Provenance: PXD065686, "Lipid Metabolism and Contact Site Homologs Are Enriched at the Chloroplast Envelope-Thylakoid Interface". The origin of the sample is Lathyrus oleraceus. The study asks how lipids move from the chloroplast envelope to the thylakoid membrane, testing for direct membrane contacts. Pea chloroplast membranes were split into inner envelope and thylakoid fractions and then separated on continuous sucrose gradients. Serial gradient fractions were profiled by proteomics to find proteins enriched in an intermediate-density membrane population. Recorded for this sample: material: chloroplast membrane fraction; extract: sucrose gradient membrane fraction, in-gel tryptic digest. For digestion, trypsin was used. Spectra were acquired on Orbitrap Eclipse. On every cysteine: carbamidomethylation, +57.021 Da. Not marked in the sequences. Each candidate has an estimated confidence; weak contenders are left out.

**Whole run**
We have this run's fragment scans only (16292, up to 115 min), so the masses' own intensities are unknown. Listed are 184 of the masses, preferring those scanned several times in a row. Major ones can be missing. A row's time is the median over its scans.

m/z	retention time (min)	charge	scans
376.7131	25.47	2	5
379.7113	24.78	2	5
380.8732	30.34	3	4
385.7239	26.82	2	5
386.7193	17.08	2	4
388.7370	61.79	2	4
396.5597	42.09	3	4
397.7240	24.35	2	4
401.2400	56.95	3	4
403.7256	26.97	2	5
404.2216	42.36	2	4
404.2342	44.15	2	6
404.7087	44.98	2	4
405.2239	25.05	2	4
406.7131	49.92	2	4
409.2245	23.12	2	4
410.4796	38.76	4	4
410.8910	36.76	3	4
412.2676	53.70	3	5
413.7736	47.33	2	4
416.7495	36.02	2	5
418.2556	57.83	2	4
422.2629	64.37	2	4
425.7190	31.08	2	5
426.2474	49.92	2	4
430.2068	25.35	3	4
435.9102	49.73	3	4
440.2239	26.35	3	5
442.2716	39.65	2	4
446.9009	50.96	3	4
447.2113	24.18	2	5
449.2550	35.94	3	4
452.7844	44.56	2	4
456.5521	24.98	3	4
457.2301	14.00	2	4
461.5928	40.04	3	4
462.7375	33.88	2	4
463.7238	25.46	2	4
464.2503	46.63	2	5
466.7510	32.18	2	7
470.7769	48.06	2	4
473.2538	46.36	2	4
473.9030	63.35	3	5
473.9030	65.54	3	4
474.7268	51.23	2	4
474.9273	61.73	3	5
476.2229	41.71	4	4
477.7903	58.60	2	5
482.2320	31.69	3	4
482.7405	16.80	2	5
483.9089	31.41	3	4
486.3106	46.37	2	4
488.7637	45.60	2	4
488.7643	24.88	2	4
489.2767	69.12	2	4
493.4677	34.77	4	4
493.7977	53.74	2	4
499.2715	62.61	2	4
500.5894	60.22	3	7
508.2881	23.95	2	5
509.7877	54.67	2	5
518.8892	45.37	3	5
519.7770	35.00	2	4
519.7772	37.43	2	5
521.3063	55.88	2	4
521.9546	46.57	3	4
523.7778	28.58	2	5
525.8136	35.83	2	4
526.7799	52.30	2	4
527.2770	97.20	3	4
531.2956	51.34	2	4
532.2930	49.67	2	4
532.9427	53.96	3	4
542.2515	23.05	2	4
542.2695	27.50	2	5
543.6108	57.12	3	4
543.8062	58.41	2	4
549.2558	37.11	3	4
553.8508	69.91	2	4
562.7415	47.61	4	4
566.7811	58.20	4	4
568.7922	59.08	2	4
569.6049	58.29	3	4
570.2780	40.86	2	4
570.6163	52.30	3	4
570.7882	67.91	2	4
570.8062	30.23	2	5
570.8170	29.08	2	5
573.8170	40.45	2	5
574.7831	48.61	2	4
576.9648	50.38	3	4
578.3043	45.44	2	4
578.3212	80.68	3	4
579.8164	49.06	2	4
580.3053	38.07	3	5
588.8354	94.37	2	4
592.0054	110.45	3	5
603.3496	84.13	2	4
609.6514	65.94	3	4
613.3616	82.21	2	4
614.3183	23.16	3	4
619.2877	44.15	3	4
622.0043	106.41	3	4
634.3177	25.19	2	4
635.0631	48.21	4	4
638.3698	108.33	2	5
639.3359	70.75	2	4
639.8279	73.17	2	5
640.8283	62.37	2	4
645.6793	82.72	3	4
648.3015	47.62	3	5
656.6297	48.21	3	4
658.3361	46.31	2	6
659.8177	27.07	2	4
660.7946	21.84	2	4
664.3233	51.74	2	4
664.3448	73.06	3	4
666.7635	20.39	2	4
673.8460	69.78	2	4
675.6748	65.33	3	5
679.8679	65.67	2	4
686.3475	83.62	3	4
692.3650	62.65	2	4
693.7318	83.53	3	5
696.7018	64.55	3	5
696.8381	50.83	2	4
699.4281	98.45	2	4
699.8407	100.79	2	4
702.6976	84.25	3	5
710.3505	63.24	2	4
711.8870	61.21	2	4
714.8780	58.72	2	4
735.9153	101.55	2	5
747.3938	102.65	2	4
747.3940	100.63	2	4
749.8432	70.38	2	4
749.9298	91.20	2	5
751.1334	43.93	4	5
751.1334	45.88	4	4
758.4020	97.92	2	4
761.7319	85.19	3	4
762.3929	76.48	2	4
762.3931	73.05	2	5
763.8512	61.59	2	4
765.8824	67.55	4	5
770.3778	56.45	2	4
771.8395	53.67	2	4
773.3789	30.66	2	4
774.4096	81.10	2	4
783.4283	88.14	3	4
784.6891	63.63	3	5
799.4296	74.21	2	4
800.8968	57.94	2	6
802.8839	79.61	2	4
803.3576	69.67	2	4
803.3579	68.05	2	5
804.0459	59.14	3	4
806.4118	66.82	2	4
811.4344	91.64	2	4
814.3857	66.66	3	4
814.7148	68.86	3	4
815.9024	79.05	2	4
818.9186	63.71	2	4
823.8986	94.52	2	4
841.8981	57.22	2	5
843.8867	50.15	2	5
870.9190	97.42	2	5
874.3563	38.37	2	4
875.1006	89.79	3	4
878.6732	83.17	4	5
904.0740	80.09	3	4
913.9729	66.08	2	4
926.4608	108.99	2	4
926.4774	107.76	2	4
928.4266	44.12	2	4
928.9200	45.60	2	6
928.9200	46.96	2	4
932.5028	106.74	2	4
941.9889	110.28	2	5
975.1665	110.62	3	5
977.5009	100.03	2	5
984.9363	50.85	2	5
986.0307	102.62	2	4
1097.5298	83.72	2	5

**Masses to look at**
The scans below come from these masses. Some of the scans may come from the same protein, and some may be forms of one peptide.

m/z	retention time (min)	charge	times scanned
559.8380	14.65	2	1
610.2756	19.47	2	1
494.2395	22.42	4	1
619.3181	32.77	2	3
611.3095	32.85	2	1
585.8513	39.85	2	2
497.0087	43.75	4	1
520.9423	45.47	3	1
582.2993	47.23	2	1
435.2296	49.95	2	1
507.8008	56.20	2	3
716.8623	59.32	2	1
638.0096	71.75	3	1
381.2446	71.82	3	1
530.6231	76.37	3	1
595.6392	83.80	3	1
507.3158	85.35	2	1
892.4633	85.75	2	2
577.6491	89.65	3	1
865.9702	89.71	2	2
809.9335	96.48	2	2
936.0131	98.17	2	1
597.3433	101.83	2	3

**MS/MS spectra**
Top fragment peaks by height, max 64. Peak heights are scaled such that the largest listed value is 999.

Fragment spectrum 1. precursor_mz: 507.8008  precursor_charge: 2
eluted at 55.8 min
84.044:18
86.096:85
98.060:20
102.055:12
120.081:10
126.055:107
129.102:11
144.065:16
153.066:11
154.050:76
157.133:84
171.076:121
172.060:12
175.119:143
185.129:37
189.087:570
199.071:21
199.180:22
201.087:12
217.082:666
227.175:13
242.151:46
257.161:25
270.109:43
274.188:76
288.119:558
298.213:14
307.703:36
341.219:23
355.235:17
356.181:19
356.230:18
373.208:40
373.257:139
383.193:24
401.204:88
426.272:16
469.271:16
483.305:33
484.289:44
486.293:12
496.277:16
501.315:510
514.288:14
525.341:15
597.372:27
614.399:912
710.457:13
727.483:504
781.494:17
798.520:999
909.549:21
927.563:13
Possible peptides: {"SEALLQVVR": "confident, 99%"}
Source protein: Translocase of chloroplast 34 (TOC34, Q41009)
Identified fragments:
84.044:18 = imm E-H2O
86.096:85 = imm L/I
98.060:20 = none
102.055:12 = imm E
120.081:10 = none
126.055:107 = none
129.102:11 = none
144.065:16 = none
153.066:11 = none
154.050:76 = none
157.133:84 = int(AL-CO)
171.076:121 = none
172.060:12 = none
175.119:143 = y1
185.129:37 = int(AL)
189.087:570 = a2
199.071:21 = b2-H2O
199.180:22 = int(LL-CO)
201.087:12 = int(EA)
217.082:666 = b2
227.175:13 = int(LL)
242.151:46 = int(LQ)
257.161:25 = y2-NH3
270.109:43 = b3-H2O
274.188:76 = y2
288.119:558 = b3
298.213:14 = int(ALL)
307.703:36 = y5²⁺
341.219:23 = int(LQV)
355.235:17 = int(LLQ)
356.181:19 = none
356.230:18 = y3-NH3
373.208:40 = a4
373.257:139 = y3
383.193:24 = b4-H2O
401.204:88 = b4
426.272:16 = int(ALLQ)
469.271:16 = none
483.305:33 = y4-H2O
484.289:44 = y4-NH3
486.293:12 = a5
496.277:16 = b5-H2O
501.315:510 = y4
514.288:14 = b5
525.341:15 = none
597.372:27 = y5-NH3
614.399:912 = y5
710.457:13 = y6-NH3
727.483:504 = y6
781.494:17 = y7-NH3
798.520:999 = y7
909.549:21 = y8-H2O
927.563:13 = y8

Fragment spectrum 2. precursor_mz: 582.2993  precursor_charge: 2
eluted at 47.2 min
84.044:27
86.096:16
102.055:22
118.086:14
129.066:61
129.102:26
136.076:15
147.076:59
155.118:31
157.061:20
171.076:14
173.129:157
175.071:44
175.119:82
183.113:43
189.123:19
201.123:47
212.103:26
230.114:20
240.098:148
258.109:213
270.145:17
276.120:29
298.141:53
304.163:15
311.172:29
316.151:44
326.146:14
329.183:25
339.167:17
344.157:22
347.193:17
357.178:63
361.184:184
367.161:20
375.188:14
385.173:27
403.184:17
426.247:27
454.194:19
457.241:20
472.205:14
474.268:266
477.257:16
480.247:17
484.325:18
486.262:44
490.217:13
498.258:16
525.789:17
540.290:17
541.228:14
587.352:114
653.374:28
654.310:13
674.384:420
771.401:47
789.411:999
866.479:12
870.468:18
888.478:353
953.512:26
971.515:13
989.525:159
Possible peptides: {"SSTVN[Deamidated]SIIGER": "confident, 99%"}
Source protein: Translocase of chloroplast 34 (TOC34, Q41009)
Identified fragments:
84.044:27 = imm E-H2O
86.096:16 = imm L/I
102.055:22 = imm E
118.086:14 = none
129.066:61 = none
129.102:26 = none
136.076:15 = none
147.076:59 = a2
155.118:31 = none
157.061:20 = b2-H2O
171.076:14 = none
173.129:157 = int(TV-CO)
175.071:44 = b2
175.119:82 = y1
183.113:43 = int(TV-H2O)
189.123:19 = none
201.123:47 = int(TV)
212.103:26 = none
230.114:20 = none
240.098:148 = none
258.109:213 = b3-H2O
270.145:17 = none
276.120:29 = b3
298.141:53 = int(TVN[Deamidated]-H2O)
304.163:15 = y2
311.172:29 = none
316.151:44 = int(TVN[Deamidated])
326.146:14 = none
329.183:25 = y6-NH3²⁺
339.167:17 = none
344.157:22 = y3-NH3
347.193:17 = a4
357.178:63 = b4-H2O
361.184:184 = y3
367.161:20 = none
375.188:14 = b4
385.173:27 = none
403.184:17 = int(STVN[Deamidated])
426.247:27 = none
454.194:19 = none
457.241:20 = y4-NH3
472.205:14 = b5-H2O
474.268:266 = y4
477.257:16 = none
480.247:17 = none
484.325:18 = none
486.262:44 = y9-H2O²⁺
490.217:13 = b5
498.258:16 = none
525.789:17 = none
540.290:17 = none
541.228:14 = none
587.352:114 = y5
653.374:28 = none
654.310:13 = none
674.384:420 = y6
771.401:47 = y7-H2O
789.411:999 = y7
866.479:12 = none
870.468:18 = y8-H2O
888.478:353 = y8
953.512:26 = none
971.515:13 = y9-H2O
989.525:159 = y9

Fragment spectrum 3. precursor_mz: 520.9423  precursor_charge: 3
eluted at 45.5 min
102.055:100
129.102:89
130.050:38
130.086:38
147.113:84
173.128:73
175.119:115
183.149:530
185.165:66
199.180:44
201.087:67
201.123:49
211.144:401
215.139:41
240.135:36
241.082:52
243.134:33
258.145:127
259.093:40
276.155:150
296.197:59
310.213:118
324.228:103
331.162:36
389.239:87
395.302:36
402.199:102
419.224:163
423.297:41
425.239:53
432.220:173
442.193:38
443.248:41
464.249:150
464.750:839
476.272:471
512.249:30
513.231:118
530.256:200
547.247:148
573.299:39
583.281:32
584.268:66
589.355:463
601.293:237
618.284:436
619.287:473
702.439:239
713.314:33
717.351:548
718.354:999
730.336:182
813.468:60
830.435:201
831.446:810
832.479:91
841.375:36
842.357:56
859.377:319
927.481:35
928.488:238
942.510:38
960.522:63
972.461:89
Possible peptides: {"KSDAQAEEIISIEK": "confident, 99%"}
Source protein: Small ribosomal subunit protein bS20c (KIW84_044232, A0A9D5AVR1)
Identified fragments:
102.055:100 = imm E
129.102:89 = y1-H2O
130.050:38 = none
130.086:38 = y1-NH3
147.113:84 = y1
173.128:73 = none
175.119:115 = none
183.149:530 = none
185.165:66 = none
199.180:44 = none
201.087:67 = none
201.123:49 = none
211.144:401 = none
215.139:41 = none
240.135:36 = none
241.082:52 = none
243.134:33 = none
258.145:127 = y2-H2O
259.093:40 = none
276.155:150 = y2
296.197:59 = none
310.213:118 = none
324.228:103 = none
331.162:36 = b3
389.239:87 = y3
395.302:36 = none
402.199:102 = b4
419.224:163 = none
423.297:41 = none
425.239:53 = none
432.220:173 = none
442.193:38 = none
443.248:41 = int(EIIS)
464.249:150 = none
464.750:839 = none
476.272:471 = y4
512.249:30 = b5-H2O
513.231:118 = b5-NH3
530.256:200 = b5
547.247:148 = none
573.299:39 = a6
583.281:32 = b6-H2O
584.268:66 = b6-NH3
589.355:463 = y5
601.293:237 = b6
618.284:436 = none
619.287:473 = none
702.439:239 = y6
713.314:33 = b7-NH3
717.351:548 = none
718.354:999 = none
730.336:182 = b7
813.468:60 = y7-H2O
830.435:201 = none
831.446:810 = none
832.479:91 = none
841.375:36 = b8-H2O
842.357:56 = b8-NH3
859.377:319 = b8
927.481:35 = none
928.488:238 = none
942.510:38 = y8-H2O
960.522:63 = y8
972.461:89 = b9
Probably co-isolated: LPIVADAADR/2 at m/z 520.79, with y1 175.119, b2 211.144, b3 324.228, b4 423.297, y4 432.220, y5 547.247, y6 618.284, y7 717.351, y8 830.435

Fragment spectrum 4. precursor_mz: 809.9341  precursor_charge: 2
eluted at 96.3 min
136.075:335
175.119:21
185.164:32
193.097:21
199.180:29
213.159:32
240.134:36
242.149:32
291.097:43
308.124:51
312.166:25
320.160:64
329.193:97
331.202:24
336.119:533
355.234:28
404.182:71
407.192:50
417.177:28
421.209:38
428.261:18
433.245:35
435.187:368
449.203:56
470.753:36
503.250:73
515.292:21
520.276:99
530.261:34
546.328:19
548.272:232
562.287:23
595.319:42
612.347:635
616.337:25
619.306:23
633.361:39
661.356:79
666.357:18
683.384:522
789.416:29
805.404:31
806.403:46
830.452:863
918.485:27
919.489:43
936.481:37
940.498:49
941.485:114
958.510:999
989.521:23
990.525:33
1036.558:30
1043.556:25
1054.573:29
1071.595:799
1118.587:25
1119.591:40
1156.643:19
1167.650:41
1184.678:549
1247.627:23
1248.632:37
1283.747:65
Possible peptides: {"DGYVLLQFAPSVGPR": "confident, 99%"}
Source protein: Single-stranded DNA-binding protein WHY1, chloroplastic (KIW84_043919, A0A9D4XJA7)
Identified fragments:
136.075:335 = imm Y
175.119:21 = y1
185.164:32 = int(VL-CO)
193.097:21 = none
199.180:29 = none
213.159:32 = int(VL)
240.134:36 = none
242.149:32 = int(LQ)
291.097:43 = none
308.124:51 = a3
312.166:25 = y3-NH3
320.160:64 = int(GYV)
329.193:97 = y3
331.202:24 = none
336.119:533 = b3
355.234:28 = int(LLQ)
404.182:71 = none
407.192:50 = a4
417.177:28 = b4-H2O
421.209:38 = none
428.261:18 = y4
433.245:35 = int(GYVL)
435.187:368 = b4
449.203:56 = none
470.753:36 = y9-H2O²⁺
503.250:73 = none
515.292:21 = y5
520.276:99 = a5
530.261:34 = b5-H2O
546.328:19 = none
548.272:232 = b5
562.287:23 = none
595.319:42 = y6-NH3
612.347:635 = y6
616.337:25 = none
619.306:23 = none
633.361:39 = a6
661.356:79 = b6
666.357:18 = y7-NH3
683.384:522 = y7
789.416:29 = b7
805.404:31 = none
806.403:46 = none
830.452:863 = y8
918.485:27 = none
919.489:43 = none
936.481:37 = b8
940.498:49 = y9-H2O
941.485:114 = y9-NH3
958.510:999 = y9
989.521:23 = none
990.525:33 = none
1036.558:30 = none
1043.556:25 = none
1054.573:29 = y10-NH3
1071.595:799 = y10
1118.587:25 = none
1119.591:40 = none
1156.643:19 = none
1167.650:41 = y11-NH3
1184.678:549 = y11
1247.627:23 = none
1248.632:37 = none
1283.747:65 = y12

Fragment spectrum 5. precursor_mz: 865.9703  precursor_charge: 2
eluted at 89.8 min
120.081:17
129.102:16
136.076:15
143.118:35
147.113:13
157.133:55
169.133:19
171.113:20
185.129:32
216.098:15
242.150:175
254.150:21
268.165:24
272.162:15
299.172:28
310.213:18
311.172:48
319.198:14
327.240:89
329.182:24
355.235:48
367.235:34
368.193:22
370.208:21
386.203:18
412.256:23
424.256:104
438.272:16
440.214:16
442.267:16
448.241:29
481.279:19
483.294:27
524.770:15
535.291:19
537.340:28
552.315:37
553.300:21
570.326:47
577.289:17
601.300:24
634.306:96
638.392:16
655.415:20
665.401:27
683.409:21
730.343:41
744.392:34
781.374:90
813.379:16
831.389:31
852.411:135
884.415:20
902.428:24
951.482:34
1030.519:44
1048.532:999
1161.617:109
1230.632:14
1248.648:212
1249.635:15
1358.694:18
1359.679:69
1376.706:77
Possible peptides: {"ALGLQSLPVAFGEETAK": "confident, 99%"}
Source protein: Chlorophyll synthase, chloroplastic (KIW84_034137, A0A9D5B443)
Identified fragments:
120.081:17 = imm F
129.102:16 = y1-H2O
136.076:15 = none
143.118:35 = int(LG-CO)
147.113:13 = y1
157.133:55 = a2
169.133:19 = none
171.113:20 = int(LG)
185.129:32 = b2
216.098:15 = int(QS)
242.150:175 = b3
254.150:21 = none
268.165:24 = int(PVA)
272.162:15 = none
299.172:28 = int(GLQ)
310.213:18 = int(LPV)
311.172:48 = int(LQS-H2O)
319.198:14 = y3
327.240:89 = a4
329.182:24 = int(LQS)
355.235:48 = b4
367.235:34 = none
368.193:22 = none
370.208:21 = none
386.203:18 = int(GLQS)
412.256:23 = int(LGLQ)
424.256:104 = none
438.272:16 = none
440.214:16 = none
442.267:16 = int(LQSL)
448.241:29 = y4
481.279:19 = none
483.294:27 = b5
524.770:15 = y10²⁺
535.291:19 = none
537.340:28 = none
552.315:37 = b6-H2O
553.300:21 = b6-NH3
570.326:47 = b6
577.289:17 = y5
601.300:24 = int(PVAFGE)
634.306:96 = y6
638.392:16 = none
655.415:20 = a7
665.401:27 = b7-H2O
683.409:21 = b7
730.343:41 = none
744.392:34 = none
781.374:90 = y7
813.379:16 = none
831.389:31 = none
852.411:135 = y8
884.415:20 = none
902.428:24 = none
951.482:34 = y9
1030.519:44 = y10-H2O
1048.532:999 = y10
1161.617:109 = y11
1230.632:14 = y12-H2O
1248.648:212 = y12
1249.635:15 = none
1358.694:18 = y13-H2O
1359.679:69 = y13-NH3
1376.706:77 = y13

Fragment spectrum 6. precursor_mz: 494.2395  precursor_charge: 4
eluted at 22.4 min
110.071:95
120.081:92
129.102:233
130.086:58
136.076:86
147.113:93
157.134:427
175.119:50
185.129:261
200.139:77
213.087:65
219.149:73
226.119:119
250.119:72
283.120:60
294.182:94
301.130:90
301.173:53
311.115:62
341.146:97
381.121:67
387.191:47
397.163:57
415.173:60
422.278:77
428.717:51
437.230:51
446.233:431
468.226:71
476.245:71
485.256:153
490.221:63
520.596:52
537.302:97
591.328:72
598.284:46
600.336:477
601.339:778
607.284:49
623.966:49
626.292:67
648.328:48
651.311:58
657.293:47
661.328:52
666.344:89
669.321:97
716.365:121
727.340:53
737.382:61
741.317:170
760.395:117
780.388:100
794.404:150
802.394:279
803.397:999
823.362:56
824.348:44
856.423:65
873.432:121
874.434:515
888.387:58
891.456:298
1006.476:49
Possible peptides: no reliable match

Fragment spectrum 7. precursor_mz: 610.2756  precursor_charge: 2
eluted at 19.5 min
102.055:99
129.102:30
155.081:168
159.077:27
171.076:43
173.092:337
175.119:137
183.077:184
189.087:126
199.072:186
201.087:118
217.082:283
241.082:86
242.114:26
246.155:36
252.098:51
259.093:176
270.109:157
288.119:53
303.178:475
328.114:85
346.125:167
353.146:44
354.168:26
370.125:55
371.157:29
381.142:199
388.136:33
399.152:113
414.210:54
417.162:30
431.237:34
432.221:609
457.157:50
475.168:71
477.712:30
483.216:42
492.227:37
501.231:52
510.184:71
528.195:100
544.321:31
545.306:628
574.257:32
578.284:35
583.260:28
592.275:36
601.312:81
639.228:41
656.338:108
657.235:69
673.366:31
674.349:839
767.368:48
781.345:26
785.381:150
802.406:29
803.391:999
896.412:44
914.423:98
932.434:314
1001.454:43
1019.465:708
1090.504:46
Possible peptides: {"EASEEEIQ[Deamidated]GAR": "confident, 99%"}
Source protein: Protein CHAPERONE-LIKE PROTEIN OF POR1, chloroplastic (KIW84_042961, A0A9D4XCA9)
Identified fragments:
102.055:99 = a1
129.102:30 = none
155.081:168 = none
159.077:27 = int(AS)
171.076:43 = none
173.092:337 = a2
175.119:137 = y1
183.077:184 = b2-H2O
189.087:126 = int(SE-CO)
199.072:186 = int(SE-H2O)
201.087:118 = b2
217.082:283 = int(SE)
241.082:86 = int(EE-H2O)
242.114:26 = none
246.155:36 = y2
252.098:51 = none
259.093:176 = int(EE)
270.109:157 = b3-H2O
288.119:53 = b3
303.178:475 = y3
328.114:85 = int(SEE-H2O)
346.125:167 = int(SEE)
353.146:44 = none
354.168:26 = none
370.125:55 = int(EEE-H2O)
371.157:29 = none
381.142:199 = none
388.136:33 = int(EEE)
399.152:113 = b4-H2O
414.210:54 = y4-H2O
417.162:30 = b4
431.237:34 = none
432.221:609 = y4
457.157:50 = none
475.168:71 = int(SEEE)
477.712:30 = none
483.216:42 = none
492.227:37 = none
501.231:52 = y9-H2O²⁺
510.184:71 = none
528.195:100 = b5-H2O
544.321:31 = none
545.306:628 = y5
574.257:32 = none
578.284:35 = none
583.260:28 = none
592.275:36 = none
601.312:81 = none
639.228:41 = none
656.338:108 = y6-H2O
657.235:69 = b6-H2O
673.366:31 = none
674.349:839 = y6
767.368:48 = none
781.345:26 = none
785.381:150 = y7-H2O
802.406:29 = none
803.391:999 = y7
896.412:44 = none
914.423:98 = y8-H2O
932.434:314 = y8
1001.454:43 = y9-H2O
1019.465:708 = y9
1090.504:46 = y10

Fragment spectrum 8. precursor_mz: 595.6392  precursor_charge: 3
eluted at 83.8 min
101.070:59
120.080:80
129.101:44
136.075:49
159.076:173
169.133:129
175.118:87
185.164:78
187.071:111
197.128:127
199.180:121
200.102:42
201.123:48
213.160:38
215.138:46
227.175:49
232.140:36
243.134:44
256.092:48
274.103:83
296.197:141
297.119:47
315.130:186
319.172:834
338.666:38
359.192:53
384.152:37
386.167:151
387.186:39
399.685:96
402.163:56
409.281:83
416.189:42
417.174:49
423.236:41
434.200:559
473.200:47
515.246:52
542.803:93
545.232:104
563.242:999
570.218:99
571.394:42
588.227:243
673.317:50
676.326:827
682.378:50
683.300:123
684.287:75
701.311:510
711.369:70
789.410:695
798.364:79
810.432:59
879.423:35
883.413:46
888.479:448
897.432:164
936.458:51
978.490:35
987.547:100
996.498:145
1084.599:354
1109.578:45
Possible peptides: {"DAQASDIPVVLIEN[Deamidated]SGR": "confident, 99%"}
Source protein: Translocase of chloroplast 34 (TOC34, Q41009)
Identified fragments:
101.070:59 = imm Q
120.080:80 = none
129.101:44 = none
136.075:49 = none
159.076:173 = a2
169.133:129 = int(PV-CO)
175.118:87 = y1
185.164:78 = int(VL-CO)
187.071:111 = b2
197.128:127 = int(PV)
199.180:121 = int(LI-CO)
200.102:42 = int(AQ)
201.123:48 = none
213.160:38 = int(VL)
215.138:46 = int(IE-CO)
227.175:49 = int(LI)
232.140:36 = y2
243.134:44 = int(IE)
256.092:48 = int(ASD-H2O)
274.103:83 = int(ASD)
296.197:141 = int(PVV)
297.119:47 = b3-H2O
315.130:186 = b3
319.172:834 = y3
338.666:38 = y6²⁺
359.192:53 = none
384.152:37 = none
386.167:151 = b4
387.186:39 = int(ASDI)
399.685:96 = none
402.163:56 = int(QASD)
409.281:83 = int(IPVV)
416.189:42 = y4-H2O
417.174:49 = y4-NH3
423.236:41 = none
434.200:559 = y4
473.200:47 = b5
515.246:52 = none
542.803:93 = y10²⁺
545.232:104 = y5-H2O
563.242:999 = y5
570.218:99 = b6-H2O
571.394:42 = none
588.227:243 = b6
673.317:50 = a7
676.326:827 = y6
682.378:50 = none
683.300:123 = b7-H2O
684.287:75 = b7-NH3
701.311:510 = b7
711.369:70 = none
789.410:695 = y7
798.364:79 = b8
810.432:59 = none
879.423:35 = b9-H2O
883.413:46 = none
888.479:448 = y8
897.432:164 = b9
936.458:51 = none
978.490:35 = b10-H2O
987.547:100 = y9
996.498:145 = b10
1084.599:354 = y10
1109.578:45 = b11

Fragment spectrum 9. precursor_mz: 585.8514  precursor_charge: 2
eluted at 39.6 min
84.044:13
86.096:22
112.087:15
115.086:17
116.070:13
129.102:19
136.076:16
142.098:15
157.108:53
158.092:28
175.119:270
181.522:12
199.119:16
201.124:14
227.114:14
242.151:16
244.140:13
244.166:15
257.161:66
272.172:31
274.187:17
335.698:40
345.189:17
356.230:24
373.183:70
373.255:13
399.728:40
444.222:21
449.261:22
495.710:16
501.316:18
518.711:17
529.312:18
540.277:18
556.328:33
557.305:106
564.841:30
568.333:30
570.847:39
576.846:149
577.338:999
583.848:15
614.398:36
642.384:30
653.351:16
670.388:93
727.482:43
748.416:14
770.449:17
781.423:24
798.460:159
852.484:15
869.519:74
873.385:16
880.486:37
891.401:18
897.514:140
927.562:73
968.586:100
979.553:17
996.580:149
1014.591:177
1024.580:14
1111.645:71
Against scan 1, this peptide measures about 156.10 Da heavier. The peaks in common include that scan's y1, y2, y3, y4, y5, y6 and y8. Moved by the same mass: that scan's b2 to 373.183 (b3 here), b3 to 444.222 (b4 here), b4 to 557.305 (b5 here), b5 to 670.388 (b6 here).
Possible peptides: {"RSEALLQVVR": "confident, 99%"}
Source protein: Translocase of chloroplast 34 (TOC34, Q41009)
Identified fragments:
84.044:13 = imm E-H2O
86.096:22 = imm L/I
112.087:15 = imm R-NH3
115.086:17 = none
116.070:13 = none
129.102:19 = none
136.076:16 = none
142.098:15 = none
157.108:53 = y1-H2O
158.092:28 = y1-NH3
175.119:270 = y1
181.522:12 = none
199.119:16 = none
201.124:14 = none
227.114:14 = b2-NH3
242.151:16 = int(LQ)
244.140:13 = b2
244.166:15 = none
257.161:66 = y2-NH3
272.172:31 = none
274.187:17 = y2
335.698:40 = b6²⁺
345.189:17 = a3
356.230:24 = y3-NH3
373.183:70 = b3
373.255:13 = y3
399.728:40 = b7²⁺
444.222:21 = b4
449.261:22 = b8²⁺
495.710:16 = none
501.316:18 = y4
518.711:17 = none
529.312:18 = a5
540.277:18 = b5-NH3
556.328:33 = none
557.305:106 = b5
564.841:30 = none
568.333:30 = none
570.847:39 = none
576.846:149 = precursor-H2O²⁺
577.338:999 = precursor-NH3²⁺
583.848:15 = none
614.398:36 = y5
642.384:30 = none
653.351:16 = none
670.388:93 = b6
727.482:43 = y6
748.416:14 = none
770.449:17 = none
781.423:24 = b7-NH3
798.460:159 = none
852.484:15 = none
869.519:74 = a8
873.385:16 = none
880.486:37 = b8-NH3
891.401:18 = none
897.514:140 = b8
927.562:73 = y8
968.586:100 = a9
979.553:17 = b9-NH3
996.580:149 = b9
1014.591:177 = y9
1024.580:14 = none
1111.645:71 = none

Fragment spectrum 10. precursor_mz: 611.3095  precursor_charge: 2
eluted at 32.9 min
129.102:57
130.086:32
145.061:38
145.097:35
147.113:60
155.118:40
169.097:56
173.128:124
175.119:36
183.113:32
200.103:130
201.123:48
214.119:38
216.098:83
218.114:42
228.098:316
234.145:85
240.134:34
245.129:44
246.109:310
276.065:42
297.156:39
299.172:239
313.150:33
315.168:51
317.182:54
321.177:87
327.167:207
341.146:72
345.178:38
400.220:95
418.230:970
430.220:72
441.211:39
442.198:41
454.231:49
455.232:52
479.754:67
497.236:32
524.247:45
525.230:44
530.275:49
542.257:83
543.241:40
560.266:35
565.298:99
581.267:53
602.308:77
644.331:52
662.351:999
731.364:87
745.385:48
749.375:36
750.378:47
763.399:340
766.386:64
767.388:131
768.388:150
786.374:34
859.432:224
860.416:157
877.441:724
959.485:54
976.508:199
Possible peptides: {"SGTVNTPFPSSK": "confident, 99%"}
Source protein: Uncharacterized protein (KIW84_043425, A0A9D5ARS8)
Identified fragments:
129.102:57 = y1-H2O
130.086:32 = y1-NH3
145.061:38 = b2
145.097:35 = none
147.113:60 = y1
155.118:40 = none
169.097:56 = none
173.128:124 = int(TV-CO)
175.119:36 = none
183.113:32 = int(TV-H2O)
200.103:130 = none
201.123:48 = int(TV)
214.119:38 = int(VN)
216.098:83 = int(NT)
218.114:42 = a3
228.098:316 = b3-H2O
234.145:85 = y2
240.134:34 = none
245.129:44 = int(PF)
246.109:310 = b3
276.065:42 = none
297.156:39 = int(TVN-H2O)
299.172:239 = none
313.150:33 = int(NTP)
315.168:51 = int(TVN)
317.182:54 = a4
321.177:87 = y3
327.167:207 = b4-H2O
341.146:72 = none
345.178:38 = b4
400.220:95 = y4-H2O
418.230:970 = y4
430.220:72 = y8-H2O²⁺
441.211:39 = b5-H2O
442.198:41 = none
454.231:49 = none
455.232:52 = none
479.754:67 = y9-H2O²⁺
497.236:32 = none
524.247:45 = none
525.230:44 = none
530.275:49 = y10-H2O²⁺
542.257:83 = b6-H2O
543.241:40 = b6-NH3
560.266:35 = b6
565.298:99 = y5
581.267:53 = none
602.308:77 = precursor-H2O²⁺
644.331:52 = none
662.351:999 = y6
731.364:87 = none
745.385:48 = y7-H2O
749.375:36 = none
750.378:47 = none
763.399:340 = y7
766.386:64 = none
767.388:131 = none
768.388:150 = none
786.374:34 = b8-H2O
859.432:224 = y8-H2O
860.416:157 = y8-NH3
877.441:724 = y8
959.485:54 = y9-NH3
976.508:199 = y9

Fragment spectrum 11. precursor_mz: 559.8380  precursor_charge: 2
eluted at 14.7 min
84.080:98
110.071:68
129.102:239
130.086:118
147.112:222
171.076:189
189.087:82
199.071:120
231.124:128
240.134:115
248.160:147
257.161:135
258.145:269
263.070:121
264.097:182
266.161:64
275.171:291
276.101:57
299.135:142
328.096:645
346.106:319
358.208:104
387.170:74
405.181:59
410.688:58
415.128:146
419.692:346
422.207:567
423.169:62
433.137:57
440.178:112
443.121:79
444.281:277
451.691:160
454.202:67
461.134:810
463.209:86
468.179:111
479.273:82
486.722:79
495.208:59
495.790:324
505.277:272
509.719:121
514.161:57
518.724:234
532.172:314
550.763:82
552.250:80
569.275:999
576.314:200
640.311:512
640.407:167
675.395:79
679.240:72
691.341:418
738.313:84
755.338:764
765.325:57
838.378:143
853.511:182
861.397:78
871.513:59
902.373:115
Possible peptides: {"KHNVPVPVTK": "confident, 99%"}
Source protein: argininosuccinate synthase (KIW84_042023, A0A9D4XBQ5)
Identified fragments:
84.080:98 = imm K-NH3
110.071:68 = imm H
129.102:239 = y1-H2O
130.086:118 = y1-NH3
147.112:222 = y1
171.076:189 = none
189.087:82 = none
199.071:120 = none
231.124:128 = none
240.134:115 = none
248.160:147 = y2
257.161:135 = none
258.145:269 = none
263.070:121 = none
264.097:182 = none
266.161:64 = b2
275.171:291 = none
276.101:57 = none
299.135:142 = none
328.096:645 = none
346.106:319 = none
358.208:104 = none
387.170:74 = none
405.181:59 = none
410.688:58 = none
415.128:146 = none
419.692:346 = none
422.207:567 = none
423.169:62 = none
433.137:57 = none
440.178:112 = none
443.121:79 = none
444.281:277 = y4
451.691:160 = none
454.202:67 = none
461.134:810 = none
463.209:86 = none
468.179:111 = none
479.273:82 = b4
486.722:79 = none
495.208:59 = none
495.790:324 = y9²⁺
505.277:272 = none
509.719:121 = none
514.161:57 = none
518.724:234 = none
532.172:314 = none
550.763:82 = none
552.250:80 = none
569.275:999 = none
576.314:200 = none
640.311:512 = none
640.407:167 = y6
675.395:79 = b6
679.240:72 = none
691.341:418 = none
738.313:84 = none
755.338:764 = none
765.325:57 = none
838.378:143 = none
853.511:182 = y8
861.397:78 = none
871.513:59 = b8
902.373:115 = none

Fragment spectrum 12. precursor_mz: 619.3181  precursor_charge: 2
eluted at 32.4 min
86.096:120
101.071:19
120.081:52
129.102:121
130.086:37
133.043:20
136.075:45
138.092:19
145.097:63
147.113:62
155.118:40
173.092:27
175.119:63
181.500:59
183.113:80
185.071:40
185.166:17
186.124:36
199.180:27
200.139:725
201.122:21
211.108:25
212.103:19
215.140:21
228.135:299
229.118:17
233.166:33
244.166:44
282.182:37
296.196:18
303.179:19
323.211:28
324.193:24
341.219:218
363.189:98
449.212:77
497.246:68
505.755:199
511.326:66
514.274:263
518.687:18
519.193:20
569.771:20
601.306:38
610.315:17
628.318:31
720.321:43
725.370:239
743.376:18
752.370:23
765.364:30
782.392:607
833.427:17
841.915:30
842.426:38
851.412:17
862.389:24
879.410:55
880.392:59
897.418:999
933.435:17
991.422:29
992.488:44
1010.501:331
Possible peptides: {"NLIDGPNPNQR": "confident, 99%"}
Source protein: Translocase of chloroplast 34 (TOC34, Q41009)
Identified fragments:
86.096:120 = imm L/I
101.071:19 = imm Q
120.081:52 = none
129.102:121 = none
130.086:37 = none
133.043:20 = none
136.075:45 = none
138.092:19 = none
145.097:63 = none
147.113:62 = none
155.118:40 = none
173.092:27 = none
175.119:63 = y1
181.500:59 = none
183.113:80 = none
185.071:40 = none
185.166:17 = none
186.124:36 = none
199.180:27 = none
200.139:725 = a2
201.122:21 = int(ID-CO)
211.108:25 = b2-NH3
212.103:19 = int(PN)
215.140:21 = none
228.135:299 = b2
229.118:17 = int(ID)
233.166:33 = none
244.166:44 = none
282.182:37 = none
296.196:18 = none
303.179:19 = y2
323.211:28 = b3-H2O
324.193:24 = b3-NH3
341.219:218 = b3
363.189:98 = y6²⁺
449.212:77 = y8²⁺
497.246:68 = y4-NH3
505.755:199 = y9²⁺
511.326:66 = none
514.274:263 = y4
518.687:18 = none
519.193:20 = none
569.771:20 = none
601.306:38 = none
610.315:17 = b6
628.318:31 = y5
720.321:43 = none
725.370:239 = y6
743.376:18 = none
752.370:23 = none
765.364:30 = y7-NH3
782.392:607 = y7
833.427:17 = none
841.915:30 = none
842.426:38 = none
851.412:17 = none
862.389:24 = none
879.410:55 = y8-H2O
880.392:59 = y8-NH3
897.418:999 = y8
933.435:17 = none
991.422:29 = none
992.488:44 = y9-H2O
1010.501:331 = y9

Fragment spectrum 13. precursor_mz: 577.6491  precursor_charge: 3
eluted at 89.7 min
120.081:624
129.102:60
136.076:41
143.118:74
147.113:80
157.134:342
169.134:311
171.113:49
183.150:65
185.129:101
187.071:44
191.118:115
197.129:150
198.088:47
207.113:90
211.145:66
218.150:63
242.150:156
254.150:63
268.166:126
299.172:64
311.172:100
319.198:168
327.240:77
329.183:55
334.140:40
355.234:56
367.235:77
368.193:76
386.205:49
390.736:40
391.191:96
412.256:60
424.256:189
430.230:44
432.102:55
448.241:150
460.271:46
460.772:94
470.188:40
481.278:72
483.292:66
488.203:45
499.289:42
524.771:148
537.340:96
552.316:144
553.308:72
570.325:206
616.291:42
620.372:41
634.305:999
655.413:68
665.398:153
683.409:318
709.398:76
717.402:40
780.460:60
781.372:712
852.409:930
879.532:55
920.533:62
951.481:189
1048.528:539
Same neutral mass as scan 5, in a different charge state and at about the same time. The peaks in common include scan 5's y3, y4, y6, y7, y8, y9, y10 and y10²⁺.
Possible peptides: {"ALGLQSLPVAFGEETAK": "confident, 99%"}
Source protein: Chlorophyll synthase, chloroplastic (KIW84_034137, A0A9D5B443)
Identified fragments:
120.081:624 = imm F
129.102:60 = y1-H2O
136.076:41 = none
143.118:74 = int(LG-CO)
147.113:80 = y1
157.134:342 = a2
169.134:311 = int(PV-CO)
171.113:49 = int(LG)
183.150:65 = int(LP-CO)
185.129:101 = b2
187.071:44 = int(GE)
191.118:115 = none
197.129:150 = int(PV)
198.088:47 = none
207.113:90 = none
211.145:66 = int(LP)
218.150:63 = y2
242.150:156 = b3
254.150:63 = none
268.166:126 = int(PVA)
299.172:64 = int(GLQ)
311.172:100 = int(LQS-H2O)
319.198:168 = y3
327.240:77 = a4
329.183:55 = int(LQS)
334.140:40 = int(FGE)
355.234:56 = b4
367.235:77 = none
368.193:76 = none
386.205:49 = int(GLQS)
390.736:40 = none
391.191:96 = y7²⁺
412.256:60 = int(LGLQ)
424.256:189 = none
430.230:44 = y4-H2O
432.102:55 = none
448.241:150 = y4
460.271:46 = none
460.772:94 = none
470.188:40 = none
481.278:72 = none
483.292:66 = b5
488.203:45 = none
499.289:42 = none
524.771:148 = y10²⁺
537.340:96 = none
552.316:144 = b6-H2O
553.308:72 = none
570.325:206 = b6
616.291:42 = y6-H2O
620.372:41 = none
634.305:999 = y6
655.413:68 = a7
665.398:153 = b7-H2O
683.409:318 = b7
709.398:76 = none
717.402:40 = none
780.460:60 = b8
781.372:712 = y7
852.409:930 = y8
879.532:55 = b9
920.533:62 = none
951.481:189 = y9
1048.528:539 = y10

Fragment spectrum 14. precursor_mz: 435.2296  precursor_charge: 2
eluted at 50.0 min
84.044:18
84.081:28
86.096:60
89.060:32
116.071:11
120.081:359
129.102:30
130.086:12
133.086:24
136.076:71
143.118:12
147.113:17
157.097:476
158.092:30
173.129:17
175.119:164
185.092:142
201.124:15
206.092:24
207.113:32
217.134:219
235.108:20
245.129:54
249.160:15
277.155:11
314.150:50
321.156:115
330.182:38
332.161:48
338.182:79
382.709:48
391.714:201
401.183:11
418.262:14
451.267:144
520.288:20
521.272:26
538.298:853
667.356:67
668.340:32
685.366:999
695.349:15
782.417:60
Possible peptides: {"SPFSLYR": "confident, 99%"}
Source protein: argininosuccinate synthase (KIW84_042023, A0A9D4XBQ5)
Identified fragments:
84.044:18 = none
84.081:28 = none
86.096:60 = imm L/I
89.060:32 = none
116.071:11 = none
120.081:359 = imm F
129.102:30 = none
130.086:12 = none
133.086:24 = none
136.076:71 = imm Y
143.118:12 = none
147.113:17 = none
157.097:476 = a2
158.092:30 = y1-NH3
173.129:17 = int(SL-CO)
175.119:164 = y1
185.092:142 = b2
201.124:15 = int(SL)
206.092:24 = none
207.113:32 = int(FS-CO)
217.134:219 = int(PF-CO)
235.108:20 = int(FS)
245.129:54 = int(PF)
249.160:15 = int(LY-CO)
277.155:11 = int(LY)
314.150:50 = b3-H2O
321.156:115 = y2-NH3
330.182:38 = none
332.161:48 = b3
338.182:79 = y2
382.709:48 = y6-H2O²⁺
391.714:201 = y6²⁺
401.183:11 = b4-H2O
418.262:14 = none
451.267:144 = y3
520.288:20 = y4-H2O
521.272:26 = y4-NH3
538.298:853 = y4
667.356:67 = y5-H2O
668.340:32 = y5-NH3
685.366:999 = y5
695.349:15 = none
782.417:60 = y6

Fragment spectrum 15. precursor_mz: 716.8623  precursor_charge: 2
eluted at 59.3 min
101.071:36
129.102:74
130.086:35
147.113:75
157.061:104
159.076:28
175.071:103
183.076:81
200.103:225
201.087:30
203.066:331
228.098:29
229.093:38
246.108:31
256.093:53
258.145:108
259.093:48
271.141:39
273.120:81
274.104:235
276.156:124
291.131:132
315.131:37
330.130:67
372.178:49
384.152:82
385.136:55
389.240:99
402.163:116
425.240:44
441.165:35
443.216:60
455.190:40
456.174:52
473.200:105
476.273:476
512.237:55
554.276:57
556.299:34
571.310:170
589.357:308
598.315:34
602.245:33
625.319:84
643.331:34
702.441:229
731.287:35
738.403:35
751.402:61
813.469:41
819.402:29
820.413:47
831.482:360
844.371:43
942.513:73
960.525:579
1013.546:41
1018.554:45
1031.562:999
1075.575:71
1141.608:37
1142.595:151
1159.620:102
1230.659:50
Compared with scan 3, the neutral mass is about 128.10 Da lighter. The peaks in common include scan 3's y1, y2, y3, y4, y5, y6 and y8. Moved by the same mass: that scan's b3 to 203.066 (b2 here), b4 to 274.104 (b3 here), b5 to 402.163 (b4 here), b6 to 473.200 (b5 here), b7 to 602.245 (b6 here).
Possible peptides: {"SDAQAEEIISIEK": "confident, 99%"}
Source protein: Small ribosomal subunit protein bS20c (KIW84_044232, A0A9D5AVR1)
Identified fragments:
101.071:36 = imm Q
129.102:74 = y1-H2O
130.086:35 = y1-NH3
147.113:75 = y1
157.061:104 = none
159.076:28 = none
175.071:103 = a2
183.076:81 = int(AE-H2O)
200.103:225 = int(AQ)
201.087:30 = int(AE)
203.066:331 = b2
228.098:29 = none
229.093:38 = none
246.108:31 = a3
256.093:53 = b3-H2O
258.145:108 = y2-H2O
259.093:48 = int(EE)
271.141:39 = int(AQA)
273.120:81 = none
274.104:235 = b3
276.156:124 = y2
291.131:132 = none
315.131:37 = int(DAQ)
330.130:67 = int(AEE)
372.178:49 = int(EEI)
384.152:82 = b4-H2O
385.136:55 = b4-NH3
389.240:99 = y3
402.163:116 = b4
425.240:44 = none
441.165:35 = none
443.216:60 = int(AEEI)
455.190:40 = b5-H2O
456.174:52 = b5-NH3
473.200:105 = b5
476.273:476 = y4
512.237:55 = none
554.276:57 = none
556.299:34 = none
571.310:170 = y10-H2O²⁺
589.357:308 = y5
598.315:34 = none
602.245:33 = b6
625.319:84 = none
643.331:34 = none
702.441:229 = y6
731.287:35 = b7
738.403:35 = none
751.402:61 = none
813.469:41 = y7-H2O
819.402:29 = none
820.413:47 = none
831.482:360 = y7
844.371:43 = b8
942.513:73 = y8-H2O
960.525:579 = y8
1013.546:41 = y9-H2O
1018.554:45 = none
1031.562:999 = y9
1075.575:71 = none
1141.608:37 = y10-H2O
1142.595:151 = y10-NH3
1159.620:102 = y10
1230.659:50 = y11

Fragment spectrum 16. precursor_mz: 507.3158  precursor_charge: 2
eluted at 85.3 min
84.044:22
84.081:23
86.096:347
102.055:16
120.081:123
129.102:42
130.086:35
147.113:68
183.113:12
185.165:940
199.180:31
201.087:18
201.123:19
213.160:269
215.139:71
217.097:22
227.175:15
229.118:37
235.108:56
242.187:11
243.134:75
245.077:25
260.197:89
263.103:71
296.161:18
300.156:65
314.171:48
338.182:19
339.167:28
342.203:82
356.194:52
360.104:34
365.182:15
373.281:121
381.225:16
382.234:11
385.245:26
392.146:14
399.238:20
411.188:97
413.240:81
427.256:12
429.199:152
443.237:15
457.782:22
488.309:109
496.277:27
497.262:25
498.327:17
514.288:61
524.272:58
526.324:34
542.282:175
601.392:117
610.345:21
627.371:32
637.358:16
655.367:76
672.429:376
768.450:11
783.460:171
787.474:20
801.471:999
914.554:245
Possible peptides: {"VLEALDLLK": "confident, 99%"}
Source protein: Small ribosomal subunit protein bS20c (KIW84_044232, A0A9D5AVR1)
Identified fragments:
84.044:22 = imm E-H2O
84.081:23 = imm K-NH3
86.096:347 = imm L/I
102.055:16 = imm E
120.081:123 = none
129.102:42 = y1-H2O
130.086:35 = y1-NH3
147.113:68 = y1
183.113:12 = none
185.165:940 = a2
199.180:31 = int(LL-CO)
201.087:18 = int(EA)
201.123:19 = int(LD-CO)
213.160:269 = b2
215.139:71 = int(LE-CO)
217.097:22 = none
227.175:15 = int(LL)
229.118:37 = int(LD)
235.108:56 = none
242.187:11 = y2-H2O
243.134:75 = int(LE)
245.077:25 = none
260.197:89 = y2
263.103:71 = none
296.161:18 = int(LEA-H2O)
300.156:65 = int(ALD)
314.171:48 = int(LEA)
338.182:19 = none
339.167:28 = none
342.203:82 = b3
356.194:52 = none
360.104:34 = none
365.182:15 = none
373.281:121 = y3
381.225:16 = none
382.234:11 = none
385.245:26 = a4
392.146:14 = none
399.238:20 = none
411.188:97 = none
413.240:81 = b4
427.256:12 = int(LEAL)
429.199:152 = int(EALD)
443.237:15 = none
457.782:22 = y8²⁺
488.309:109 = y4
496.277:27 = none
497.262:25 = none
498.327:17 = a5
514.288:61 = none
524.272:58 = none
526.324:34 = b5
542.282:175 = none
601.392:117 = y5
610.345:21 = none
627.371:32 = none
637.358:16 = none
655.367:76 = none
672.429:376 = y6
768.450:11 = none
783.460:171 = y7-H2O
787.474:20 = none
801.471:999 = y7
914.554:245 = y8

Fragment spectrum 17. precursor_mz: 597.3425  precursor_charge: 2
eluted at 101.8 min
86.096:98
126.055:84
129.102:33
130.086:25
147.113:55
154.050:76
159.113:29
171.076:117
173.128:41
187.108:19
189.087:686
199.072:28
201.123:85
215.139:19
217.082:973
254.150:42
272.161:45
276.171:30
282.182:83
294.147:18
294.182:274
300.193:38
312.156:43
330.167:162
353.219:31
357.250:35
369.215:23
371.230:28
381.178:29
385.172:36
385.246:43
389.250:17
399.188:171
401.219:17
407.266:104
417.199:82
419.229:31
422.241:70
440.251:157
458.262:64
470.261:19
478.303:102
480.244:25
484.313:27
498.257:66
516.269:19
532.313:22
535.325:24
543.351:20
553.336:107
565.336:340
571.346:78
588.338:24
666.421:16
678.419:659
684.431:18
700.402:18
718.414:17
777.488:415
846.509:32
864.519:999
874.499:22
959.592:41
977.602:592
Possible peptides: {"SELSVLSAIFK": "confident, 99%"}
Source protein: Single-stranded DNA-binding protein WHY1, chloroplastic (KIW84_043919, A0A9D4XJA7)
Identified fragments:
86.096:98 = imm L/I
126.055:84 = none
129.102:33 = y1-H2O
130.086:25 = y1-NH3
147.113:55 = y1
154.050:76 = none
159.113:29 = int(SV-CO)
171.076:117 = none
173.128:41 = int(LS-CO)
187.108:19 = int(SV)
189.087:686 = a2
199.072:28 = b2-H2O
201.123:85 = int(LS)
215.139:19 = none
217.082:973 = b2
254.150:42 = int(LSA-H2O)
272.161:45 = int(LSA)
276.171:30 = y2-H2O
282.182:83 = int(LSV-H2O)
294.147:18 = none
294.182:274 = y2
300.193:38 = int(LSV)
312.156:43 = b3-H2O
330.167:162 = b3
353.219:31 = none
357.250:35 = none
369.215:23 = none
371.230:28 = int(VLSA)
381.178:29 = none
385.172:36 = none
385.246:43 = int(LSAI)
389.250:17 = y7²⁺
399.188:171 = b4-H2O
401.219:17 = none
407.266:104 = y3
417.199:82 = b4
419.229:31 = int(SAIF)
422.241:70 = none
440.251:157 = none
458.262:64 = none
470.261:19 = none
478.303:102 = y4
480.244:25 = none
484.313:27 = none
498.257:66 = b5-H2O
516.269:19 = b5
532.313:22 = none
535.325:24 = none
543.351:20 = none
553.336:107 = none
565.336:340 = y5
571.346:78 = none
588.338:24 = precursor-H2O²⁺
666.421:16 = none
678.419:659 = y6
684.431:18 = none
700.402:18 = none
718.414:17 = none
777.488:415 = y7
846.509:32 = y8-H2O
864.519:999 = y8
874.499:22 = none
959.592:41 = y9-H2O
977.602:592 = y9

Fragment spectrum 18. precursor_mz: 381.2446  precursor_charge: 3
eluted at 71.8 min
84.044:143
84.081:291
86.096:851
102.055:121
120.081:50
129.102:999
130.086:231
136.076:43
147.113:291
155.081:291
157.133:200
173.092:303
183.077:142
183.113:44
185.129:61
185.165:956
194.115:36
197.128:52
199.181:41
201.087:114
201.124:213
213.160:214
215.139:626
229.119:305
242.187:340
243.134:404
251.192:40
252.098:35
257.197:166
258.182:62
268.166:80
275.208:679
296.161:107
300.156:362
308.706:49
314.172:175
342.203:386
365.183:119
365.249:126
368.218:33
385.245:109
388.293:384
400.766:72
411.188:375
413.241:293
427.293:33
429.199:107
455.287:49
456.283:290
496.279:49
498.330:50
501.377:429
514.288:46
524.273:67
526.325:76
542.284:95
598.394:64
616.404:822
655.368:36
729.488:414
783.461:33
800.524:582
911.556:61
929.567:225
Relative to scan 16, the neutral mass is about 128.09 Da heavier. The peaks in common include scan 16's b2, b3, b4, b5 and y1. Moved by the same mass: that scan's y2 to 388.293 (y3 here), y3 to 501.377 (y4 here), y4 to 616.404 (y5 here), y5 to 729.488 (y6 here), y6 to 800.524 (y7 here).
Possible peptides: {"VLEALDLLKK": "confident, 99%"}
Source protein: Small ribosomal subunit protein bS20c (KIW84_044232, A0A9D5AVR1)
Identified fragments:
84.044:143 = imm E-H2O
84.081:291 = imm K-NH3
86.096:851 = imm L/I
102.055:121 = imm E
120.081:50 = none
129.102:999 = y1-H2O
130.086:231 = y1-NH3
136.076:43 = none
147.113:291 = y1
155.081:291 = none
157.133:200 = int(AL-CO)
173.092:303 = int(EA-CO)
183.077:142 = int(EA-H2O)
183.113:44 = none
185.129:61 = int(AL)
185.165:956 = a2
194.115:36 = none
197.128:52 = none
199.181:41 = none
201.087:114 = int(EA)
201.124:213 = int(LD-CO)
213.160:214 = b2
215.139:626 = int(LE-CO)
229.119:305 = int(LD)
242.187:340 = int(LK)
243.134:404 = int(LE)
251.192:40 = y4²⁺
252.098:35 = none
257.197:166 = y2-H2O
258.182:62 = y2-NH3
268.166:80 = none
275.208:679 = y2
296.161:107 = int(LEA-H2O)
300.156:362 = int(ALD)
308.706:49 = y5²⁺
314.172:175 = int(LEA)
342.203:386 = b3
365.183:119 = none
365.249:126 = y6²⁺
368.218:33 = none
385.245:109 = a4
388.293:384 = y3
400.766:72 = y7²⁺
411.188:375 = none
413.241:293 = b4
427.293:33 = none
429.199:107 = int(EALD)
455.287:49 = int(LDLL)
456.283:290 = y8-H2O²⁺
496.279:49 = none
498.330:50 = a5
501.377:429 = y4
514.288:46 = none
524.273:67 = none
526.325:76 = b5
542.284:95 = none
598.394:64 = y5-H2O
616.404:822 = y5
655.368:36 = none
729.488:414 = y6
783.461:33 = none
800.524:582 = y7
911.556:61 = y8-H2O
929.567:225 = y8

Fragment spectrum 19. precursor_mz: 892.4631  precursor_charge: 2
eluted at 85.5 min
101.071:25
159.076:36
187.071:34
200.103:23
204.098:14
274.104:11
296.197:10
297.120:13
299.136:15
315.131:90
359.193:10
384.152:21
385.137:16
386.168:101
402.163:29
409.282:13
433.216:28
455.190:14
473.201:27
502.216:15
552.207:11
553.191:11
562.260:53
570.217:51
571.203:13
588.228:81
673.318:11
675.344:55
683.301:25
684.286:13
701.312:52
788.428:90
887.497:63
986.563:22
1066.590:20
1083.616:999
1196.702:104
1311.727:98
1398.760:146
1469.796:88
Against scan 8, the neutral mass is about 0.98 Da lighter. Shared peaks include scan 8's b2, b3, b4, b5, b6 and b7. Shifted by that mass: scan 8's y4 to 433.216, y5 to 562.260, y6 to 675.344, y7 to 788.428, y8 to 887.497.
Possible peptides: {"DAQASDIPVVLIENSGR": "confident, 99%"}
Source protein: Translocase of chloroplast 34 (TOC34, Q41009)
Identified fragments:
101.071:25 = imm Q
159.076:36 = a2
187.071:34 = b2
200.103:23 = int(AQ)
204.098:14 = none
274.104:11 = int(ASD)
296.197:10 = int(PVV)
297.120:13 = b3-H2O
299.136:15 = none
315.131:90 = b3
359.193:10 = none
384.152:21 = none
385.137:16 = none
386.168:101 = b4
402.163:29 = int(QASD)
409.282:13 = int(IPVV)
433.216:28 = y4
455.190:14 = b5-H2O
473.201:27 = b5
502.216:15 = none
552.207:11 = none
553.191:11 = none
562.260:53 = y5
570.217:51 = b6-H2O
571.203:13 = b6-NH3
588.228:81 = b6
673.318:11 = a7
675.344:55 = y6
683.301:25 = b7-H2O
684.286:13 = b7-NH3
701.312:52 = b7
788.428:90 = y7
887.497:63 = y8
986.563:22 = y9
1066.590:20 = y10-NH3
1083.616:999 = y10
1196.702:104 = y11
1311.727:98 = y12
1398.760:146 = y13
1469.796:88 = y14

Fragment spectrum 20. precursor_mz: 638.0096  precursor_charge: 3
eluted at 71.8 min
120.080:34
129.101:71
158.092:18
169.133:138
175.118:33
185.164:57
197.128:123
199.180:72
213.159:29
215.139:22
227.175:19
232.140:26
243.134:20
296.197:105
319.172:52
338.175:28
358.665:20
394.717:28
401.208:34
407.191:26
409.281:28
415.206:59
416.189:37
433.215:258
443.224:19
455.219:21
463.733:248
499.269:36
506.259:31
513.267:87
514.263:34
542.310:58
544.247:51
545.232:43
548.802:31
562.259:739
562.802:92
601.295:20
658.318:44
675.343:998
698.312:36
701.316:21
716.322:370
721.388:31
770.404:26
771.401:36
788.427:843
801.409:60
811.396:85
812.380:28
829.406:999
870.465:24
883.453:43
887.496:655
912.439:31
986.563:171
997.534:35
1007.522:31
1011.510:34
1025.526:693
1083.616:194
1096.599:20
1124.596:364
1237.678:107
Compared with scan 19, this peptide measures about 128.10 Da heavier. The peaks in common include scan 19's y4, y5, y6, y7, y8, y9 and y10. Shifted by that mass: scan 19's b3 to 443.224 (b4 here), b4 to 514.263 (b5 here), b5 to 601.295 (b6 here), b6 to 716.322 (b7 here), b7 to 829.406 (b8 here).
Possible peptides: {"KDAQASDIPVVLIENSGR": "confident, 99%"}
Source protein: Translocase of chloroplast 34 (TOC34, Q41009)
Identified fragments:
120.080:34 = none
129.101:71 = none
158.092:18 = y1-NH3
169.133:138 = int(PV-CO)
175.118:33 = y1
185.164:57 = int(VL-CO)
197.128:123 = int(PV)
199.180:72 = int(LI-CO)
213.159:29 = int(VL)
215.139:22 = int(IE-CO)
227.175:19 = int(LI)
232.140:26 = y2
243.134:20 = int(IE)
296.197:105 = int(PVV)
319.172:52 = y3
338.175:28 = y6²⁺
358.665:20 = b7²⁺
394.717:28 = y7²⁺
401.208:34 = none
407.191:26 = none
409.281:28 = int(IPVV)
415.206:59 = b8²⁺
416.189:37 = y4-NH3
433.215:258 = y4
443.224:19 = b4
455.219:21 = b9-NH3²⁺
463.733:248 = b9²⁺
499.269:36 = none
506.259:31 = none
513.267:87 = b10²⁺
514.263:34 = b5
542.310:58 = y10²⁺
544.247:51 = y5-H2O
545.232:43 = y5-NH3
548.802:31 = none
562.259:739 = y5
562.802:92 = b11²⁺
601.295:20 = b6
658.318:44 = y6-NH3
675.343:998 = y6
698.312:36 = b7-H2O
701.316:21 = none
716.322:370 = b7
721.388:31 = none
770.404:26 = none
771.401:36 = y7-NH3
788.427:843 = y7
801.409:60 = a8
811.396:85 = b8-H2O
812.380:28 = b8-NH3
829.406:999 = b8
870.465:24 = y8-NH3
883.453:43 = y17-H2O²⁺
887.496:655 = y8
912.439:31 = none
986.563:171 = y9
997.534:35 = a10
1007.522:31 = b10-H2O
1011.510:34 = none
1025.526:693 = b10
1083.616:194 = y10
1096.599:20 = a11
1124.596:364 = b11
1237.678:107 = b12

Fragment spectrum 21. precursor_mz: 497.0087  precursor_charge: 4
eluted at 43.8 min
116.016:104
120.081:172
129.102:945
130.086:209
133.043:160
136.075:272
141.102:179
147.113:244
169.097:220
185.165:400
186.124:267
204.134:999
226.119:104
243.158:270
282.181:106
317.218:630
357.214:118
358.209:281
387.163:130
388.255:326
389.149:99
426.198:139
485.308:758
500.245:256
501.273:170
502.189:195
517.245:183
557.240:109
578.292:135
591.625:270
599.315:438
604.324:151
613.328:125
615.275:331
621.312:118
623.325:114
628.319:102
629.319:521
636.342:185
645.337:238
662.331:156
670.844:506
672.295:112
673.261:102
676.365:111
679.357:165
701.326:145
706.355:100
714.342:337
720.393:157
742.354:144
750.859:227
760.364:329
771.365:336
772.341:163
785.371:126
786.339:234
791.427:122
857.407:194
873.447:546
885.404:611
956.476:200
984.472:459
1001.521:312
Possible peptides: no reliable match

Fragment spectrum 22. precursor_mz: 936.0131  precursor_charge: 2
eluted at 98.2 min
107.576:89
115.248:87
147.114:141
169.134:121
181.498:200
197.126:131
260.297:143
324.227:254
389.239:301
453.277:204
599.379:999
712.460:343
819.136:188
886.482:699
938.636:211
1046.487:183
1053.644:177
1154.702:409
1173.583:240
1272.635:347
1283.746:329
Possible peptides: {"VPNNYETDLILPIIEK": "confident, 99%"}
Source protein: Probable alanine--tRNA ligase, chloroplastic (KIW84_050017, A0A9D5A8U8)
Identified fragments:
107.576:89 = none
115.248:87 = none
147.114:141 = y1
169.134:121 = a2
181.498:200 = none
197.126:131 = b2
260.297:143 = none
324.227:254 = int(ILP)
389.239:301 = y3
453.277:204 = none
599.379:999 = y5
712.460:343 = y6
819.136:188 = none
886.482:699 = y15²⁺
938.636:211 = y8
1046.487:183 = b9
1053.644:177 = y9
1154.702:409 = y10
1173.583:240 = none
1272.635:347 = b11
1283.746:329 = y11

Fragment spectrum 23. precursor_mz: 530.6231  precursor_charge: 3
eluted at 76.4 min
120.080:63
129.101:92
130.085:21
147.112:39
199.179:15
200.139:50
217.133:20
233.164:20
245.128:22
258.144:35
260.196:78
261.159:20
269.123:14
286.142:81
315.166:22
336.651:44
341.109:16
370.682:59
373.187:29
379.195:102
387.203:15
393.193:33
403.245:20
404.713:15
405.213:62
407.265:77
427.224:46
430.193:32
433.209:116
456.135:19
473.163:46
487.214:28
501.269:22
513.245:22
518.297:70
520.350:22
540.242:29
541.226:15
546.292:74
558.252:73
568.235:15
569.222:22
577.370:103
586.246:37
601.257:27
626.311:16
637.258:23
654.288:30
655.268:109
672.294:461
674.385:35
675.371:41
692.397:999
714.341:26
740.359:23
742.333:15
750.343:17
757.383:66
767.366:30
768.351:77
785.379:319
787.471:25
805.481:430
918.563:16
Possible peptides: unassigned

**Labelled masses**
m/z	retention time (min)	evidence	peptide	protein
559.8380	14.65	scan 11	KHNVPVPVTK	argininosuccinate synthase (A0A9D4XBQ5)
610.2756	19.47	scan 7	EASEEEIQ[Deamidated]GAR	Protein CHAPERONE-LIKE PROTEIN OF POR1, chloroplastic (A0A9D4XCA9)
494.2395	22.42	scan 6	unknown	-
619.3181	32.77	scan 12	NLIDGPNPNQR	TOC34
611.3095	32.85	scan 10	SGTVNTPFPSSK	Uncharacterized protein (A0A9D5ARS8)
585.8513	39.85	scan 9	RSEALLQVVR	TOC34
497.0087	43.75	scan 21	unknown	-
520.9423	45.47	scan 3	KSDAQAEEIISIEK	Small ribosomal subunit protein bS20c (A0A9D5AVR1)
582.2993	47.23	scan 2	SSTVN[Deamidated]SIIGER	TOC34
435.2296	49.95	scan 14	SPFSLYR	argininosuccinate synthase (A0A9D4XBQ5)
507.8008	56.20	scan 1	SEALLQVVR	TOC34
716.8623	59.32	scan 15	SDAQAEEIISIEK	Small ribosomal subunit protein bS20c (A0A9D5AVR1)
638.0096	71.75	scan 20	KDAQASDIPVVLIENSGR	TOC34
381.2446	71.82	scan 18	VLEALDLLKK	Small ribosomal subunit protein bS20c (A0A9D5AVR1)
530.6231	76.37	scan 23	unknown	-
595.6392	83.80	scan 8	DAQASDIPVVLIEN[Deamidated]SGR	TOC34
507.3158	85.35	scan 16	VLEALDLLK	Small ribosomal subunit protein bS20c (A0A9D5AVR1)
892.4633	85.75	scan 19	DAQASDIPVVLIENSGR	TOC34
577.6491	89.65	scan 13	ALGLQSLPVAFGEETAK	Chlorophyll synthase, chloroplastic (A0A9D5B443)
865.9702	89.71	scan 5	ALGLQSLPVAFGEETAK	Chlorophyll synthase, chloroplastic (A0A9D5B443)
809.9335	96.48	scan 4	DGYVLLQFAPSVGPR	Single-stranded DNA-binding protein WHY1, chloroplastic (A0A9D4XJA7)
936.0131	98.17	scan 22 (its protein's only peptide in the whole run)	VPNNYETDLILPIIEK	Probable alanine--tRNA ligase, chloroplastic (A0A9D5A8U8) (rests on one peptide)
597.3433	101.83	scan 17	SELSVLSAIFK	Single-stranded DNA-binding protein WHY1, chloroplastic (A0A9D4XJA7)

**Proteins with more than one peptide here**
- Scans 1, 2, 8, 9, 12, 19 and 20: 6 peptides of Translocase of chloroplast 34 (TOC34, Q41009). These scans cover residues 53-63, 181-190, 197-214 and 255-265 of its 310 residues.
- Scans 3, 15, 16 and 18: 4 peptides of Small ribosomal subunit protein bS20c (KIW84_044232, A0A9D5AVR1). These scans cover residues 99-122 of its 174 residues.
- Scans 4 and 17: 2 peptides of Single-stranded DNA-binding protein WHY1, chloroplastic (KIW84_043919, A0A9D4XJA7). These scans cover residues 119-133 and 217-227 of its 270 residues.
- Scans 11 and 14: 2 peptides of argininosuccinate synthase (KIW84_042023, A0A9D4XBQ5). These scans cover residues 240-249 and 434-440 of its 478 residues.